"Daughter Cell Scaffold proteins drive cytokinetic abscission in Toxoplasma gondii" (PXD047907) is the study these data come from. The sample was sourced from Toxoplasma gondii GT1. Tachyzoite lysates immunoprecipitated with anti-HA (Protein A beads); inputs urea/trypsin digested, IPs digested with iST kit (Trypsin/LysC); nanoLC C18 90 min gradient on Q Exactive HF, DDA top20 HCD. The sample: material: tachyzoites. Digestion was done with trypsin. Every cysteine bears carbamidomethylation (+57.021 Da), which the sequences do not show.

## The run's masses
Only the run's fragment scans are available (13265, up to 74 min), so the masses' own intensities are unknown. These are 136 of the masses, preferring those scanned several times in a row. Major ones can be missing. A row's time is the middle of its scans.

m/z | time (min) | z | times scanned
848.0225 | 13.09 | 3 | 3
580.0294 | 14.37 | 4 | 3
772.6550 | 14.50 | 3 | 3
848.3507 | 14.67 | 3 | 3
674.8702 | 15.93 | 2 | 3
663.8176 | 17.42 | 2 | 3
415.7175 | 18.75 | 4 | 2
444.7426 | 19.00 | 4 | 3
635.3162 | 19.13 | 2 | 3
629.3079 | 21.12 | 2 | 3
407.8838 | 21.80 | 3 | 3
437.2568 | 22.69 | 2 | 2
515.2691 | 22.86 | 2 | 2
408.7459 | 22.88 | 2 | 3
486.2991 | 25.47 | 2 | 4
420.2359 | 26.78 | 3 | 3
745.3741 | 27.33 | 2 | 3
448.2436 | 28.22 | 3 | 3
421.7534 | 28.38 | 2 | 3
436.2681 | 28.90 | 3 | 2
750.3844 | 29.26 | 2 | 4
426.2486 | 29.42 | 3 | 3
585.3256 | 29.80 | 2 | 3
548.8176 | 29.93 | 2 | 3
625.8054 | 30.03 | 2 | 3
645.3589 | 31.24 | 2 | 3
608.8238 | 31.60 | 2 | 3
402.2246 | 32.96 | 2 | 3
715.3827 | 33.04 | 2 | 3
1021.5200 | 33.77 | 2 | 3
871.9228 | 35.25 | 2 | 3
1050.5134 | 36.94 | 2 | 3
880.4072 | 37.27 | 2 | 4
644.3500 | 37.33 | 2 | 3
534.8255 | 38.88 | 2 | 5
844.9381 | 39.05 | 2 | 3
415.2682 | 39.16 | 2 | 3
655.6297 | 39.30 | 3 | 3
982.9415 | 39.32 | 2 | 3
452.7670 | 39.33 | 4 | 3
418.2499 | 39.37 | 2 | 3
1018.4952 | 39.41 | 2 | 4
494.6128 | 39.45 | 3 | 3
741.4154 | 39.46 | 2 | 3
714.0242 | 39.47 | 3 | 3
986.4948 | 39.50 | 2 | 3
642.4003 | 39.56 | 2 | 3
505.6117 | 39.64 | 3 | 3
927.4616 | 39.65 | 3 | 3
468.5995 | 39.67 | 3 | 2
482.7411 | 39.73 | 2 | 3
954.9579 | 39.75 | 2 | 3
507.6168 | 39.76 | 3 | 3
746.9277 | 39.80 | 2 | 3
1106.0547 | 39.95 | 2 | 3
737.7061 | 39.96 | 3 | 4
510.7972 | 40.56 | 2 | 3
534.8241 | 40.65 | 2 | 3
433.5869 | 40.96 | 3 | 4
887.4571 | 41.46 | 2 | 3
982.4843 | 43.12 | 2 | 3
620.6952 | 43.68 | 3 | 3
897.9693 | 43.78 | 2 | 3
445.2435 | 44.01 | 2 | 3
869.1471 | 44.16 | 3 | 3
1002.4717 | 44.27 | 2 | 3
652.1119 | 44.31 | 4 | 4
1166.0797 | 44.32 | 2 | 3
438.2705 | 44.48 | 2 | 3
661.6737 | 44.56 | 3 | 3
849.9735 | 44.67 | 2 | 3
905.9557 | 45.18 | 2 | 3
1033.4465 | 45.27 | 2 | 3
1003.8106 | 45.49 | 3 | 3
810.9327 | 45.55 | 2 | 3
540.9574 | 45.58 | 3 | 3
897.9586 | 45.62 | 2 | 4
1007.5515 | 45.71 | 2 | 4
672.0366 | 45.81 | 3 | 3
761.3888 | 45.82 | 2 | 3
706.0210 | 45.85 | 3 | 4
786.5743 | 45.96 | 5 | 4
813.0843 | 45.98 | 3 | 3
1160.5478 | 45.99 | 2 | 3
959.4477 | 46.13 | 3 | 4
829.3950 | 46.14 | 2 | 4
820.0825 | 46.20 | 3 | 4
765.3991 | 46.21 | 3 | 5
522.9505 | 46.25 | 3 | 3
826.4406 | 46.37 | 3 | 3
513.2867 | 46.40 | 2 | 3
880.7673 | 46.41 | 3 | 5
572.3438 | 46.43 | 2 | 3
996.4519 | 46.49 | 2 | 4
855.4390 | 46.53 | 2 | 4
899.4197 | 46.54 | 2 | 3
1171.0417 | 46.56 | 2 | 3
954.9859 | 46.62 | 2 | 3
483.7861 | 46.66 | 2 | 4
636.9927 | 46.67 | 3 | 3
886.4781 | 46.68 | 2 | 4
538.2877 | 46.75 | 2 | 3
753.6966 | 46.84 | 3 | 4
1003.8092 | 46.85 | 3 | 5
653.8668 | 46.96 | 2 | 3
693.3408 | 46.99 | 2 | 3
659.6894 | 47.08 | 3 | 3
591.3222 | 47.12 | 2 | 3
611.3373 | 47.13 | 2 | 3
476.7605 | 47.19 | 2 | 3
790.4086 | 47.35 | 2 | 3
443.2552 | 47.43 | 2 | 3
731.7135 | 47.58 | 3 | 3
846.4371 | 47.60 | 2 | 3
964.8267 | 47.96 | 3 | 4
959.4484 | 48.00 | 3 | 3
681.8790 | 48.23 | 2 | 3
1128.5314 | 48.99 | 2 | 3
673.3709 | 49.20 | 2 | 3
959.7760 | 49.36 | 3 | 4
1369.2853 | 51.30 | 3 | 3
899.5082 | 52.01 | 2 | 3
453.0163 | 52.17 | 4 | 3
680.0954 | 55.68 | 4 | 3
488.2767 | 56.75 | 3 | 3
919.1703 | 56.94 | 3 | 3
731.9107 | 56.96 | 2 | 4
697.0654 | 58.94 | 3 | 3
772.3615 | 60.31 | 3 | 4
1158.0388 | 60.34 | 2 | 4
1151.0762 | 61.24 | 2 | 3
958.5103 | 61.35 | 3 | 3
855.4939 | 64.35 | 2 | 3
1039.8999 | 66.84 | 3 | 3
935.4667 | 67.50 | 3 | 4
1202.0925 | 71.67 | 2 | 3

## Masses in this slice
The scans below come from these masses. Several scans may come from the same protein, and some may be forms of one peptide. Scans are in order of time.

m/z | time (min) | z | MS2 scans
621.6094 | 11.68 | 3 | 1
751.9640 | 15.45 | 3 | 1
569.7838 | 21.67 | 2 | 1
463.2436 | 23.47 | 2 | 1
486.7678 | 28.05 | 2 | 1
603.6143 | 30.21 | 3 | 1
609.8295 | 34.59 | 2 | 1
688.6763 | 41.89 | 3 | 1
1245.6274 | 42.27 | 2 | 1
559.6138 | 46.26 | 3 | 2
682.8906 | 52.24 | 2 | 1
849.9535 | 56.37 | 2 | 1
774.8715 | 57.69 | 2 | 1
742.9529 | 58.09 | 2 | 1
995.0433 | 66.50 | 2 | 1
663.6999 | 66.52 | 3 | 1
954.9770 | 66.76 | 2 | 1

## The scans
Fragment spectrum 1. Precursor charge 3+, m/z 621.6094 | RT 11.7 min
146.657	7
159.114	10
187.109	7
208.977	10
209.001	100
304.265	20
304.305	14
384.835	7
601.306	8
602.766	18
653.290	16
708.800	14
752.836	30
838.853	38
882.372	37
Labelled peaks: y11²⁺ = 602.766, y12²⁺ +T = 653.290, y14²⁺ +AQ = 752.836, y16²⁺ +GD = 838.853, y17²⁺ +S = 882.372, b2 +VS = 187.109, y13-NH3²⁺ = 708.800, a2 = 159.114
Plausible peptides:
1. VSGDAQTGGEDEGAERER (prob. 90%)
From: HEAT repeat-containing protein (TGGT1_280540, S7W9G6)

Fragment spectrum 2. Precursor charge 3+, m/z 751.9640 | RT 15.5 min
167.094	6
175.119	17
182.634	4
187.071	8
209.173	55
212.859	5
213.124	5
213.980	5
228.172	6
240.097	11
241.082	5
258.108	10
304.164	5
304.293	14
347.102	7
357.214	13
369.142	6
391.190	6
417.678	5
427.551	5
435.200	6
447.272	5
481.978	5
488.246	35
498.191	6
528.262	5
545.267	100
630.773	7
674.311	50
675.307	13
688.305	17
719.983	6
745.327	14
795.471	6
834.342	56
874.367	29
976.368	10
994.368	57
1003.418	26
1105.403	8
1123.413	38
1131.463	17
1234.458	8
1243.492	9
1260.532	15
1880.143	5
Labelled peaks: y1 +R = 175.119, y2 +E = 304.164, y3 +S = 391.190, y4 +P = 488.246, y5 +G = 545.267, y6 +E = 674.311, y7 +C = 834.342, y7²⁺ = 417.678, y8 +C = 994.368, y9 +E = 1123.413, b2 +KV = 228.172, b3 +E = 357.214, b6 +GNC = 688.305, b7 +G = 745.327, b8 +E = 874.367, b9 +E = 1003.418, b10 +Q = 1131.463, b11 +E = 1260.532, b11²⁺ = 630.773, y8-H2O = 976.368, y9-H2O = 1105.403, y10-NH3 = 1234.458, b11-NH3 = 1243.492, EG internal = 187.071, EQ-H2O internal = 240.097, EQ internal = 258.108, CGE internal = 347.102
Plausible peptides:
1. KVEGNCGEEQECCEGPSER (prob. 99%)
From: HEAT repeat-containing protein (TGGT1_280540, S7W9G6)

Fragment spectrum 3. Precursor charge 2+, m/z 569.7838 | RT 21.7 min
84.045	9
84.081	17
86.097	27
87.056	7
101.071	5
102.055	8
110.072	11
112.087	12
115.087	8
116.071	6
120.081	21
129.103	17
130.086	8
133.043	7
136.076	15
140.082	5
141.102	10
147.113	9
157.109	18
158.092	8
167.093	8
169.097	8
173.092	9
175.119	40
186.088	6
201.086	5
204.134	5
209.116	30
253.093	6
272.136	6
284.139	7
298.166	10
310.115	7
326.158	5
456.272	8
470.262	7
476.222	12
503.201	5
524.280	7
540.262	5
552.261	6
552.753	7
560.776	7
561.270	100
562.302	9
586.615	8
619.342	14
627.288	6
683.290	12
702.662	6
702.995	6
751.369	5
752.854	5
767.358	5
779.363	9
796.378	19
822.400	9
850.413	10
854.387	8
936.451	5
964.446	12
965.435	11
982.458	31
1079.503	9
Labelled peaks: y1 +R = 175.119, y5 = 683.290, y6 +I = 796.378, y7 +W = 982.458, b3 +RWI = 456.272, b4 +Y = 619.342, b5 +C = 779.363, b7 +AN = 964.446, y1-H2O = 157.109, y1-NH3 = 158.092, y2-NH3 = 272.136, y4-NH3 = 503.201, y7-NH3 = 965.435, b2-NH3 = 326.158, a5 = 751.369, a7 = 936.451, precursor-H2O²⁺ = 560.776, precursor-NH3²⁺ = 561.270, AN internal = 186.088, immonium L/I = 86.097, immonium N = 87.056, immonium R-NH3 = 112.087, immonium C(cam) = 133.043, immonium Y = 136.076
Plausible peptides:
1. RWIYCANR (prob. 99%)
From: Alpha-1,4 glucan phosphorylase (TGGT1_310670, S7UT34)

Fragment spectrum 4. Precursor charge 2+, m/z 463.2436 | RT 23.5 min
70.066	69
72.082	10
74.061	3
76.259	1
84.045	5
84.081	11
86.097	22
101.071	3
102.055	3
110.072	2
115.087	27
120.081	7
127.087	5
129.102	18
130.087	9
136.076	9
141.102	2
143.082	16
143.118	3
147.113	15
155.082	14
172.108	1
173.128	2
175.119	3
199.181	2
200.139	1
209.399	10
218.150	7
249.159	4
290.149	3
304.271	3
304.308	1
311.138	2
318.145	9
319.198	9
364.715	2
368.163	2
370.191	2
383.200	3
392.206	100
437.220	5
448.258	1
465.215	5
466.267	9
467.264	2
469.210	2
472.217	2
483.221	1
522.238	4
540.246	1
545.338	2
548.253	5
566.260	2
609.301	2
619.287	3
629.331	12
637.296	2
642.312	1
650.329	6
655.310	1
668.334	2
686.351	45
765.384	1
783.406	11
Labelled peaks: y1 +K = 147.113, y2 +A = 218.150, y3 +T = 319.198, y4 +F = 466.267, y5 +Y = 629.331, y6 +G = 686.351, y7 +P = 783.406, y7²⁺ = 392.206, b2 +AA = 143.082, y1-H2O = 129.102, y1-NH3 = 130.087, y2-H2O = 200.139, y4-H2O = 448.258, y6-H2O = 668.334, y7-H2O²⁺ = 383.200, a2 = 115.087, PG-CO internal = 127.087, PG internal = 155.082, YF internal = 311.138, PGY internal = 318.145, GYF internal = 368.163, PGYF internal = 465.215, GYFT internal = 469.210, YFTA internal = 483.221, PGYFT internal = 566.260, PGYFTA internal = 637.296, immonium P = 70.066, immonium T = 74.061, immonium K-NH3 = 84.081, immonium F = 120.081, immonium Y = 136.076
Plausible peptides:
1. AAPGYFTAK (prob. 99%)
From: Alpha-1,4 glucan phosphorylase (TGGT1_310670, S7UT34)

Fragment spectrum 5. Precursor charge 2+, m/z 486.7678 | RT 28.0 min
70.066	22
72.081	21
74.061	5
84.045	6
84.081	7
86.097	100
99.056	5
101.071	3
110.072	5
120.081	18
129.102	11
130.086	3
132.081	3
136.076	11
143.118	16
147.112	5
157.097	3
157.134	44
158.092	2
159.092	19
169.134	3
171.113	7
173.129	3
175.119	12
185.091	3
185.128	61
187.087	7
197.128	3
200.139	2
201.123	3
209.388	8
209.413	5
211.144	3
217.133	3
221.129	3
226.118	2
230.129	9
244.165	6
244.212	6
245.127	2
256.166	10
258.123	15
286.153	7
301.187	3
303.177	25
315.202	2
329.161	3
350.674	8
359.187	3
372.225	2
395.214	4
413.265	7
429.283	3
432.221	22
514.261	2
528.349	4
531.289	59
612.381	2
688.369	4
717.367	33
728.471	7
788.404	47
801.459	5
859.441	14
Labelled peaks: y1 +R = 175.119, y2 +Q = 303.177, y3 +E = 432.221, y4 +V = 531.289, y5 +W = 717.367, y5²⁺ = 359.187, y6 +A = 788.404, y7 +A = 859.441, b2 +LA = 185.128, b3 +A = 256.166, y1-NH3 = 158.092, y2-NH3 = 286.153, y4-NH3 = 514.261, y5-NH3²⁺ = 350.674, a2 = 157.134, AW-CO internal = 230.129, AW internal = 258.123, AAW internal = 329.161, immonium V = 72.081, immonium E-H2O = 84.045, immonium L/I = 86.097, immonium Q = 101.071, immonium W = 159.092
Plausible peptides:
1. LAAWVEQR (prob. 99%)
From: Alpha-1,4 glucan phosphorylase (TGGT1_310670, S7UT34)

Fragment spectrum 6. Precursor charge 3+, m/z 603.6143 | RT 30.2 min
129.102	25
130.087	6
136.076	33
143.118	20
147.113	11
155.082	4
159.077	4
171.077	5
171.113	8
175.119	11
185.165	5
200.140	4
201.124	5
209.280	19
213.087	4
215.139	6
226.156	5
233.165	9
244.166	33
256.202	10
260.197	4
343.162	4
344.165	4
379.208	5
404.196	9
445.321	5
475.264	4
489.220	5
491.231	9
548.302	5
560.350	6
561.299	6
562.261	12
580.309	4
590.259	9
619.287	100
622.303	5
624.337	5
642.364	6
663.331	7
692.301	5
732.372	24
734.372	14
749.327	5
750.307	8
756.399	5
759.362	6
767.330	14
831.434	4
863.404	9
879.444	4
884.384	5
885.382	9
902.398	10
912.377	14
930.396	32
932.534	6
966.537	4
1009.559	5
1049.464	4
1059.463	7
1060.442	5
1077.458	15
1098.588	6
Labelled peaks: -
Plausible peptides: unassigned

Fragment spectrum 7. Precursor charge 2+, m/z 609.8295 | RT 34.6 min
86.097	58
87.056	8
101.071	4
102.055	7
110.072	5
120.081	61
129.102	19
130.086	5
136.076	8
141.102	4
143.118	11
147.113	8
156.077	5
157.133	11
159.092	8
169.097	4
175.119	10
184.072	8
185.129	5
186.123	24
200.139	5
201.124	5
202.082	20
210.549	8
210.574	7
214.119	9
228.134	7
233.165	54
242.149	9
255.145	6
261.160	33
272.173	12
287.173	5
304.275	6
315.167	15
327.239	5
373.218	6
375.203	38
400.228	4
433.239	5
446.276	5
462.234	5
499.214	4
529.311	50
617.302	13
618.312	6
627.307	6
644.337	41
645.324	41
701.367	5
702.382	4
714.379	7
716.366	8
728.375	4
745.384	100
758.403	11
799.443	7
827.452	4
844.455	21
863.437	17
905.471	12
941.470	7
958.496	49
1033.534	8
Labelled peaks: y1 +R = 175.119, y2 +P = 272.173, y3 +T = 373.218, y5 +GV = 529.311, y6 +N(+0.98) = 644.337, y7 +T = 745.384, y8 +V = 844.455, y9 +N = 958.496, b2 +FL = 261.160, b3 +N = 375.203, y2-NH3 = 255.145, y6-NH3 = 627.307, y9-NH3 = 941.470, a2 = 233.165, NV-CO internal = 186.123, LN-CO internal = 200.139, VT internal = 201.124, NV internal = 214.119, LN internal = 228.134, NVT internal = 315.167, immonium L/I = 86.097, immonium N = 87.056, immonium F = 120.081
Plausible peptides:
1. FLNVTN(+0.98)GVTPR (prob. 99%)
From: Alpha-1,4 glucan phosphorylase (TGGT1_310670, S7UT34)

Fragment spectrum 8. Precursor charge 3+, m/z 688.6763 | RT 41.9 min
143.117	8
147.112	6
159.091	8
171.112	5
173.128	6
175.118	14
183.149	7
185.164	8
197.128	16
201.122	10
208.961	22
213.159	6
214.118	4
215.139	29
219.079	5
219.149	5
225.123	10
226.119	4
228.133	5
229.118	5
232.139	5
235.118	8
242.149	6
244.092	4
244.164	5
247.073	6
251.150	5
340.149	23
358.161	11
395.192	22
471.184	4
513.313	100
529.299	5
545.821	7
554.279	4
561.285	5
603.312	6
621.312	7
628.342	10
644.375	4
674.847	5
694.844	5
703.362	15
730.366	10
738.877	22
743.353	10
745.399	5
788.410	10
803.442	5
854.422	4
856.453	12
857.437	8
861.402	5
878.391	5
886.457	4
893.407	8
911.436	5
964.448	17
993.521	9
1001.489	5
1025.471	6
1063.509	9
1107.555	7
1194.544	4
Labelled peaks: y1 +R = 175.118, y4 +PQL = 513.313, y5 +D = 628.342, y7 +ID = 856.453, y8 +H = 993.521, y9 +N = 1107.555, y9²⁺ = 554.279, y11²⁺ +LQ = 674.847, y12²⁺ +G = 703.362, y13²⁺ +A = 738.877, y14²⁺ +V = 788.410, y16²⁺ +DM = 911.436, b3 +ELD = 358.161, y12-NH3²⁺ = 694.844, y13-NH3²⁺ = 730.366, b2-H2O = 225.123, b3-H2O = 340.149, b4-H2O = 471.184, a2 = 215.139, VA-CO internal = 143.117, VA internal = 171.112, LD-CO internal = 201.122, DM-CO internal = 219.079, PQ internal = 226.119, VAG internal = 228.133, LD internal = 229.118, LQ internal = 242.149, DM internal = 247.073, HI internal = 251.150
Plausible peptides:
1. ELDMVAGLQNHIDDPQLR (prob. 99%)
From: Alpha-1,4 glucan phosphorylase (TGGT1_310670, S7UT34)

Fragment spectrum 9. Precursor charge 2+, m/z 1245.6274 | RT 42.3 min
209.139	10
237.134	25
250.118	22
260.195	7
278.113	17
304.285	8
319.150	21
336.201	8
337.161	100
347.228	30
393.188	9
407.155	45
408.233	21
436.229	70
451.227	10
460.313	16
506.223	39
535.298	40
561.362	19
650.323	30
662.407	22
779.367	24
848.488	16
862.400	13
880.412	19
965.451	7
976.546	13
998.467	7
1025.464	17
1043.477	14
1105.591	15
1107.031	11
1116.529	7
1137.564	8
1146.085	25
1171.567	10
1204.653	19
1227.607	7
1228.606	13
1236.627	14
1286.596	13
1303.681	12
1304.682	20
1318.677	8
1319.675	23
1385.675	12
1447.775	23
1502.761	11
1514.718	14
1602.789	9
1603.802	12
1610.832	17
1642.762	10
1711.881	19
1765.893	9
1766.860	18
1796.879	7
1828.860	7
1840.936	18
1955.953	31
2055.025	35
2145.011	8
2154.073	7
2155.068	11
Labelled peaks: y2 +IK = 260.195, y3 +S = 347.228, y4 +L = 460.313, y5 +T = 561.362, y6 +T = 662.407, y7 +W = 848.488, y8 +Q = 976.546, y9 +E = 1105.591, y10 +V = 1204.653, y11 +D = 1319.675, y12 +K = 1447.775, y13 +Y = 1610.832, y14 +T = 1711.881, y15 +E = 1840.936, y16 +D = 1955.953, y17 +V = 2055.025, y18 +V = 2154.073, y19²⁺ +H = 1146.085, b3 +AQH = 337.161, b4 +V = 436.229, b5 +V = 535.298, b6 +D = 650.323, b7 +E = 779.367, b8 +T = 880.412, b9 +Y = 1043.477, b10 +K = 1171.567, b11 +D = 1286.596, b12 +V = 1385.675, b13 +E = 1514.718, b14 +Q = 1642.762, b15 +W = 1828.860, b16²⁺ +T = 965.451, y19-NH3²⁺ = 1137.564, b3-H2O = 319.150, b8-H2O = 862.400, b9-H2O = 1025.464, b19-H2O²⁺ = 1107.031, a4 = 408.233, precursor-H2O²⁺ = 1236.627, HV-CO internal = 209.139, HV internal = 237.134, HVV internal = 336.201, HVVD internal = 451.227, y18 M+1 = 2155.068
Plausible peptides:
1. AQHVVDETYKDVEQWTTLSIK (prob. 99%)
From: Alpha-1,4 glucan phosphorylase (TGGT1_310670, S7UT34)

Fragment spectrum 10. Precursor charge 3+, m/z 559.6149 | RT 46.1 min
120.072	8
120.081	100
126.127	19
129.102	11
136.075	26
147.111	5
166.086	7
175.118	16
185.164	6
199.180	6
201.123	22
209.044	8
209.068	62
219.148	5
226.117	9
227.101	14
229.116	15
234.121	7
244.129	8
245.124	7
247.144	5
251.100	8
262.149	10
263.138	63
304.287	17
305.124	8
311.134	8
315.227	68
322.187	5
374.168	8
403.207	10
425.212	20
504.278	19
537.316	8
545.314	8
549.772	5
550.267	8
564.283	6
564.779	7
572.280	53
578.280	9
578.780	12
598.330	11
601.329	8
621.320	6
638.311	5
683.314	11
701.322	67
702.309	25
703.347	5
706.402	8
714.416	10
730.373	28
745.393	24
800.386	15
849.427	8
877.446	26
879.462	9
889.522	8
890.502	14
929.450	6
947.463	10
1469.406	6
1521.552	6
Labelled peaks: y1 +R = 175.118, y2 +S = 262.149, y3 +Y = 425.212, y4 +F = 572.280, y5 +E = 701.322, y6 +V = 800.386, y7 +F = 947.463, b2 +KD = 244.129, b4 +LF = 504.278, b5 +P = 601.329, b6 +E = 730.373, b7 +F = 877.446, y2-NH3 = 245.124, y5-H2O = 683.314, y7-H2O = 929.450, y9-H2O²⁺ = 578.280, b2-H2O = 226.117, b2-NH3 = 227.101, DL-CO internal = 201.123, FV-CO internal = 219.148, DL internal = 229.116, FV internal = 247.144, YS internal = 251.100, FPE internal = 374.168, immonium F = 120.081, immonium Y = 136.075, y9-H2O²⁺ M+1 = 578.780
Plausible peptides:
1. KDLFPEFVEFYSR (prob. 99%)
From: Alpha-1,4 glucan phosphorylase (TGGT1_310670, S7UT34)

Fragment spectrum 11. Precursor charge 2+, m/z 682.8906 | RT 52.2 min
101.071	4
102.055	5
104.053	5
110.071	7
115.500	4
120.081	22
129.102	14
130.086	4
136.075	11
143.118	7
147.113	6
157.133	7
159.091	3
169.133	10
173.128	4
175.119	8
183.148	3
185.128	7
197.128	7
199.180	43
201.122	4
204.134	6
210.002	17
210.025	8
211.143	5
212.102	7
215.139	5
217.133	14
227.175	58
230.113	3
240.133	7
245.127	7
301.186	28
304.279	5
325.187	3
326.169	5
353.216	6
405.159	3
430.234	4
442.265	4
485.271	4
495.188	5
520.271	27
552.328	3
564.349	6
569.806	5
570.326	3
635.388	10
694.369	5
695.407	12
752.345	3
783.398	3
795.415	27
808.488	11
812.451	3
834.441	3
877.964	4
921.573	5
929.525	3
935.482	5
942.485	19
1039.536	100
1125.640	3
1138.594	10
Labelled peaks: y1 +R = 175.119, y4 +YLL = 564.349, y5 +A = 635.388, y6 +C = 795.415, y7 +F = 942.485, y8 +P = 1039.536, y8²⁺ = 520.271, y9²⁺ +V = 569.806, b2 +LL = 227.175, a2 = 199.180, VP-CO internal = 169.133, VP internal = 197.128, PF-CO internal = 217.133, PF internal = 245.127, PFC internal = 405.159, PFCAYL internal = 752.345, immonium F = 120.081, immonium Y = 136.075
Plausible peptides:
1. LLVPFCAYLLR (prob. 99%)
From: HEAT repeat-containing protein (TGGT1_280540, S7W9G6)

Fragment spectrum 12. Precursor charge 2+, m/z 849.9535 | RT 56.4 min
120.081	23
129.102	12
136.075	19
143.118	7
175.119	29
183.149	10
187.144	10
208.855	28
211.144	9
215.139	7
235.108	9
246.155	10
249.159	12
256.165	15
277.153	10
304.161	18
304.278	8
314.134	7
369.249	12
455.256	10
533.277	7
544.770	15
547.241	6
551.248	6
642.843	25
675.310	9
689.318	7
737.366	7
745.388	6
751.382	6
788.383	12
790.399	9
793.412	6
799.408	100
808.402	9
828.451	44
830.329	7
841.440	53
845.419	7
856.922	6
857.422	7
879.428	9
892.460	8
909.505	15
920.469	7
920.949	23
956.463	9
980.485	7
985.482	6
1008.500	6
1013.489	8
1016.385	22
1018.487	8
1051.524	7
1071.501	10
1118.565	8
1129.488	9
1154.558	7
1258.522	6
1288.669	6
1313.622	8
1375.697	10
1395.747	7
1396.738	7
Labelled peaks: y1 +R = 175.119, y2 +Q(+0.98) = 304.161, y12 = 1375.697, y14²⁺ +PL = 793.412, b2 +LP = 211.144, b13 = 1395.747, a2 = 183.149, precursor-NH3²⁺ = 841.440, b13 M+1 = 1396.738
Plausible peptides:
1. LPLSGLVDTWLEAQ(+0.98)R (prob. 70%)
2. RSNPFWPAPPRFAR (prob. 10%)
The fragments do not clearly separate these candidates.
From: HEAT repeat-containing protein (TGGT1_280540, S7W9G6), if the peptide is right

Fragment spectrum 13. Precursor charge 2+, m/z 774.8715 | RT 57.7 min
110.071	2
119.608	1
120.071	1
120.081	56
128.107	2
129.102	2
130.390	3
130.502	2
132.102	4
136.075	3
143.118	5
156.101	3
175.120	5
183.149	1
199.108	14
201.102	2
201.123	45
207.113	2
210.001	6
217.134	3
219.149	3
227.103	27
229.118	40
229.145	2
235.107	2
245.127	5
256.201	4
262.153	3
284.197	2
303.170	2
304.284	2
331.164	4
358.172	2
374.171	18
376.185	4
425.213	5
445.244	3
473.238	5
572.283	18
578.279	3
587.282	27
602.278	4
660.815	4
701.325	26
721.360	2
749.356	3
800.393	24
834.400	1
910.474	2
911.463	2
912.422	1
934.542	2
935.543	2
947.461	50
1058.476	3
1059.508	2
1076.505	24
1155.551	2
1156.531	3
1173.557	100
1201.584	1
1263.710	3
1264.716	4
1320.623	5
Relative to scan 10, the neutral mass is about 128.09 Da lighter. Recurring here: scan 10's y1, y2, y3, y4, y5, y6 and y7. Shifted by that mass: scan 10's b4 to 376.185 (b3 here), b5 to 473.238 (b4 here), b6 to 602.278 (b5 here), b7 to 749.356 (b6 here).
Labelled peaks: y1 +R = 175.120, y2 +S = 262.153, y3 +Y = 425.213, y4 +F = 572.283, y5 +E = 701.325, y6 +V = 800.393, y7 +F = 947.461, y8 +E = 1076.505, y9 +P = 1173.557, y9²⁺ = 587.282, y10 +F = 1320.623, y10²⁺ = 660.815, b2 +DL = 229.118, b3 +F = 376.185, b4 +P = 473.238, b5 +E = 602.278, b6 +F = 749.356, y2-NH3 = 245.127, y9-H2O = 1155.551, y9-NH3 = 1156.531, y9-H2O²⁺ = 578.279, b3-H2O = 358.172, a2 = 201.123, a4 = 445.244, a6 = 721.360, PE-CO internal = 199.108, PE internal = 227.103, FPE internal = 374.171, immonium F = 120.081, immonium Y = 136.075
Plausible peptides:
1. DLFPEFVEFYSR (prob. 99%)
From: Alpha-1,4 glucan phosphorylase (TGGT1_310670, S7UT34)

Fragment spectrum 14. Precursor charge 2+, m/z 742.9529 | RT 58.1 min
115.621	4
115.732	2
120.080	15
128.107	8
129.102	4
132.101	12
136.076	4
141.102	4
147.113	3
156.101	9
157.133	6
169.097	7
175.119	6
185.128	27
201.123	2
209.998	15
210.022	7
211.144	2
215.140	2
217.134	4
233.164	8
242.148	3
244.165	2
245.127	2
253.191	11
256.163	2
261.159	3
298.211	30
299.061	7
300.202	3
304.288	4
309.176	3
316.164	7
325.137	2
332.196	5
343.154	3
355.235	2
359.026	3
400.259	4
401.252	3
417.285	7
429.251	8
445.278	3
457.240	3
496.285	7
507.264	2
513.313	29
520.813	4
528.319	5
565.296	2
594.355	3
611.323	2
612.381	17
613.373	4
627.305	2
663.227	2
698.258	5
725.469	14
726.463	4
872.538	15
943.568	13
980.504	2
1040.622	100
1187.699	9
Labelled peaks: y1 +R = 175.119, y4 +PLQ = 513.313, y5 +V = 612.381, y6 +L = 725.469, y7 +F = 872.538, y8 +A = 943.568, y9 +P = 1040.622, y9²⁺ = 520.813, y10 +F = 1187.699, y10²⁺ = 594.355, b2 +LA = 185.128, b3 +L = 298.211, b4 +F = 445.278, b6 +PA = 613.373, y4-NH3 = 496.285, a2 = 157.133, a4 = 417.285, PA-CO internal = 141.102, PA internal = 169.097, PL internal = 211.144, FP-CO internal = 217.134, LF-CO internal = 233.164, LQ internal = 242.148, FP internal = 245.127, LF internal = 261.159, FPA internal = 316.164, ALF internal = 332.196, ALFP internal = 429.251, PAFLV internal = 528.319, immonium F = 120.080
Plausible peptides:
1. LALFPAFLVPLQR (prob. 99%)
From: HEAT repeat-containing protein (TGGT1_280540, S7W9G6)

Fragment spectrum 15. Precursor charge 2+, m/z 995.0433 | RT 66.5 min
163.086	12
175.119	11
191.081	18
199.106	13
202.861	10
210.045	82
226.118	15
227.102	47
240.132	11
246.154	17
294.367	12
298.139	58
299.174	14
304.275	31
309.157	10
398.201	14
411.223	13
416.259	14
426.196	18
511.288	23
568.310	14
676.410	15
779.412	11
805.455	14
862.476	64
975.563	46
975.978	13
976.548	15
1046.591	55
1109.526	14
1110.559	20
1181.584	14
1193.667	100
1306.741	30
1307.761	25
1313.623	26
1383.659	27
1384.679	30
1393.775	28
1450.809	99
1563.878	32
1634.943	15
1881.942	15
Labelled peaks: y1 +R = 175.119, y2 +A = 246.154, y4 +AV = 416.259, y6 +LF = 676.410, y7 +E = 805.455, y8 +G = 862.476, y9 +L = 975.563, y10 +A = 1046.591, y11 +F = 1193.667, y12 +L = 1306.741, y13 +S = 1393.775, y14 +G = 1450.809, y15 +L = 1563.878, y16 +A = 1634.943, b3 +GAP = 226.118, b5 +EA = 426.196, a5 = 398.201, PE-CO internal = 199.106, PE internal = 227.102, APE internal = 298.139, PEAL internal = 411.223
Plausible peptides:
1. GAPEALGSLFALGELFAVAR (prob. 99%)
From: HEAT repeat-containing protein (TGGT1_280540, S7W9G6)

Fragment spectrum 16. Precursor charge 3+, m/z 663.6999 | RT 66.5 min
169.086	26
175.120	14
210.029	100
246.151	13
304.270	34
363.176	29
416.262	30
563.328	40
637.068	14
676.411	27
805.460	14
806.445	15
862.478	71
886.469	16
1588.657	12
The same neutral mass as scan 15, at another charge and at about the same time. The peaks in common include that scan's y1, y4, y6, y7 and y8.
Labelled peaks: y1 +R = 175.120, y4 +AVA = 416.262, y5 +F = 563.328, y6 +L = 676.411, y7 +E = 805.460, y8 +G = 862.478
Plausible peptides:
1. GAPEALGSLFALGELFAVAR (prob. 90%)
From: HEAT repeat-containing protein (TGGT1_280540, S7W9G6)

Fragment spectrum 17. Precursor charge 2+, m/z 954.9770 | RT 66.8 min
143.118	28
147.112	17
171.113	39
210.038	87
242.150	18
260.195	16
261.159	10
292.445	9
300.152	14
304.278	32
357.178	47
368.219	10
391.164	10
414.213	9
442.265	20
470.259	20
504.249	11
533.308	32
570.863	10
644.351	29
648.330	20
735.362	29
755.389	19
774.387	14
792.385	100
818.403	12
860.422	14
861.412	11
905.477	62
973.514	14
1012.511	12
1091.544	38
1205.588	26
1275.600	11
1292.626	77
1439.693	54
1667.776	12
Labelled peaks: y1 +K = 147.112, y2 +L = 260.195, y4 +SW = 533.308, y5 +D = 648.330, y6 +S = 735.362, y7 +G = 792.385, y8 +L = 905.477, y9 +W = 1091.544, y10 +N = 1205.588, y11 +S = 1292.626, y12 +F = 1439.693, y14 +DL = 1667.776, b2 +GL = 171.113, b3 +A = 242.150, b4 +D = 357.178, b5 +L = 470.259, b8 +FSN = 818.403, y7-H2O = 774.387, y11-NH3 = 1275.600, y15-NH3²⁺ = 861.412, a2 = 143.118, a5 = 442.265, LF internal = 261.159, LAD internal = 300.152, NWL internal = 414.213
Plausible peptides:
1. GLADLFSNWLGSDSWLK (prob. 99%)
From: Alpha-1,4 glucan phosphorylase (TGGT1_310670, S7UT34)

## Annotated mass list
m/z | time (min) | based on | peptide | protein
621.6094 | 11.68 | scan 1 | VSGDAQTGGEDEGAERER | HEAT repeat-containing protein (S7W9G6)
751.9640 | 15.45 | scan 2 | KVEGNCGEEQECCEGPSER | HEAT repeat-containing protein (S7W9G6)
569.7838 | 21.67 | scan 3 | RWIYCANR | Alpha-1,4 glucan phosphorylase (S7UT34)
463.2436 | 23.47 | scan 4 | AAPGYFTAK | Alpha-1,4 glucan phosphorylase (S7UT34)
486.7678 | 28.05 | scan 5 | LAAWVEQR | Alpha-1,4 glucan phosphorylase (S7UT34)
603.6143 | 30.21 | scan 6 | no label | -
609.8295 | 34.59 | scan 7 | FLNVTN(+0.98)GVTPR | Alpha-1,4 glucan phosphorylase (S7UT34)
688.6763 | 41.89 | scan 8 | ELDMVAGLQNHIDDPQLR | Alpha-1,4 glucan phosphorylase (S7UT34)
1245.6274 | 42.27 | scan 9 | AQHVVDETYKDVEQWTTLSIK | Alpha-1,4 glucan phosphorylase (S7UT34)
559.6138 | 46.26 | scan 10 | KDLFPEFVEFYSR | Alpha-1,4 glucan phosphorylase (S7UT34)
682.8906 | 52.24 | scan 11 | LLVPFCAYLLR | HEAT repeat-containing protein (S7W9G6)
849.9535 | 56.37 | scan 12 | LPLSGLVDTWLEAQ(+0.98)R (uncertain) | HEAT repeat-containing protein (S7W9G6), if the peptide is right
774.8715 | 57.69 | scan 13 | DLFPEFVEFYSR | Alpha-1,4 glucan phosphorylase (S7UT34)
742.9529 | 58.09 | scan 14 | LALFPAFLVPLQR | HEAT repeat-containing protein (S7W9G6)
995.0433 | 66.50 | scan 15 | GAPEALGSLFALGELFAVAR | HEAT repeat-containing protein (S7W9G6)
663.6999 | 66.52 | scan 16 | GAPEALGSLFALGELFAVAR | HEAT repeat-containing protein (S7W9G6)
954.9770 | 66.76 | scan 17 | GLADLFSNWLGSDSWLK | Alpha-1,4 glucan phosphorylase (S7UT34)

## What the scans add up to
- Scans 1, 2, 11, 14, 15 and 16: 5 peptides of HEAT repeat-containing protein (TGGT1_280540, S7W9G6). These scans cover residues 1111-1121, 1163-1181, 1481-1500, 1953-1965 and 2168-2185 of its 3381 residues. Scan 12 may belong here too.
- Scans 3, 4, 5, 7, 8, 9, 10, 13 and 17: 9 peptides of Alpha-1,4 glucan phosphorylase (TGGT1_310670, S7UT34). These scans cover residues 507-519, 526-579, 593-600, 661-669 and 842-862 of its 912 residues.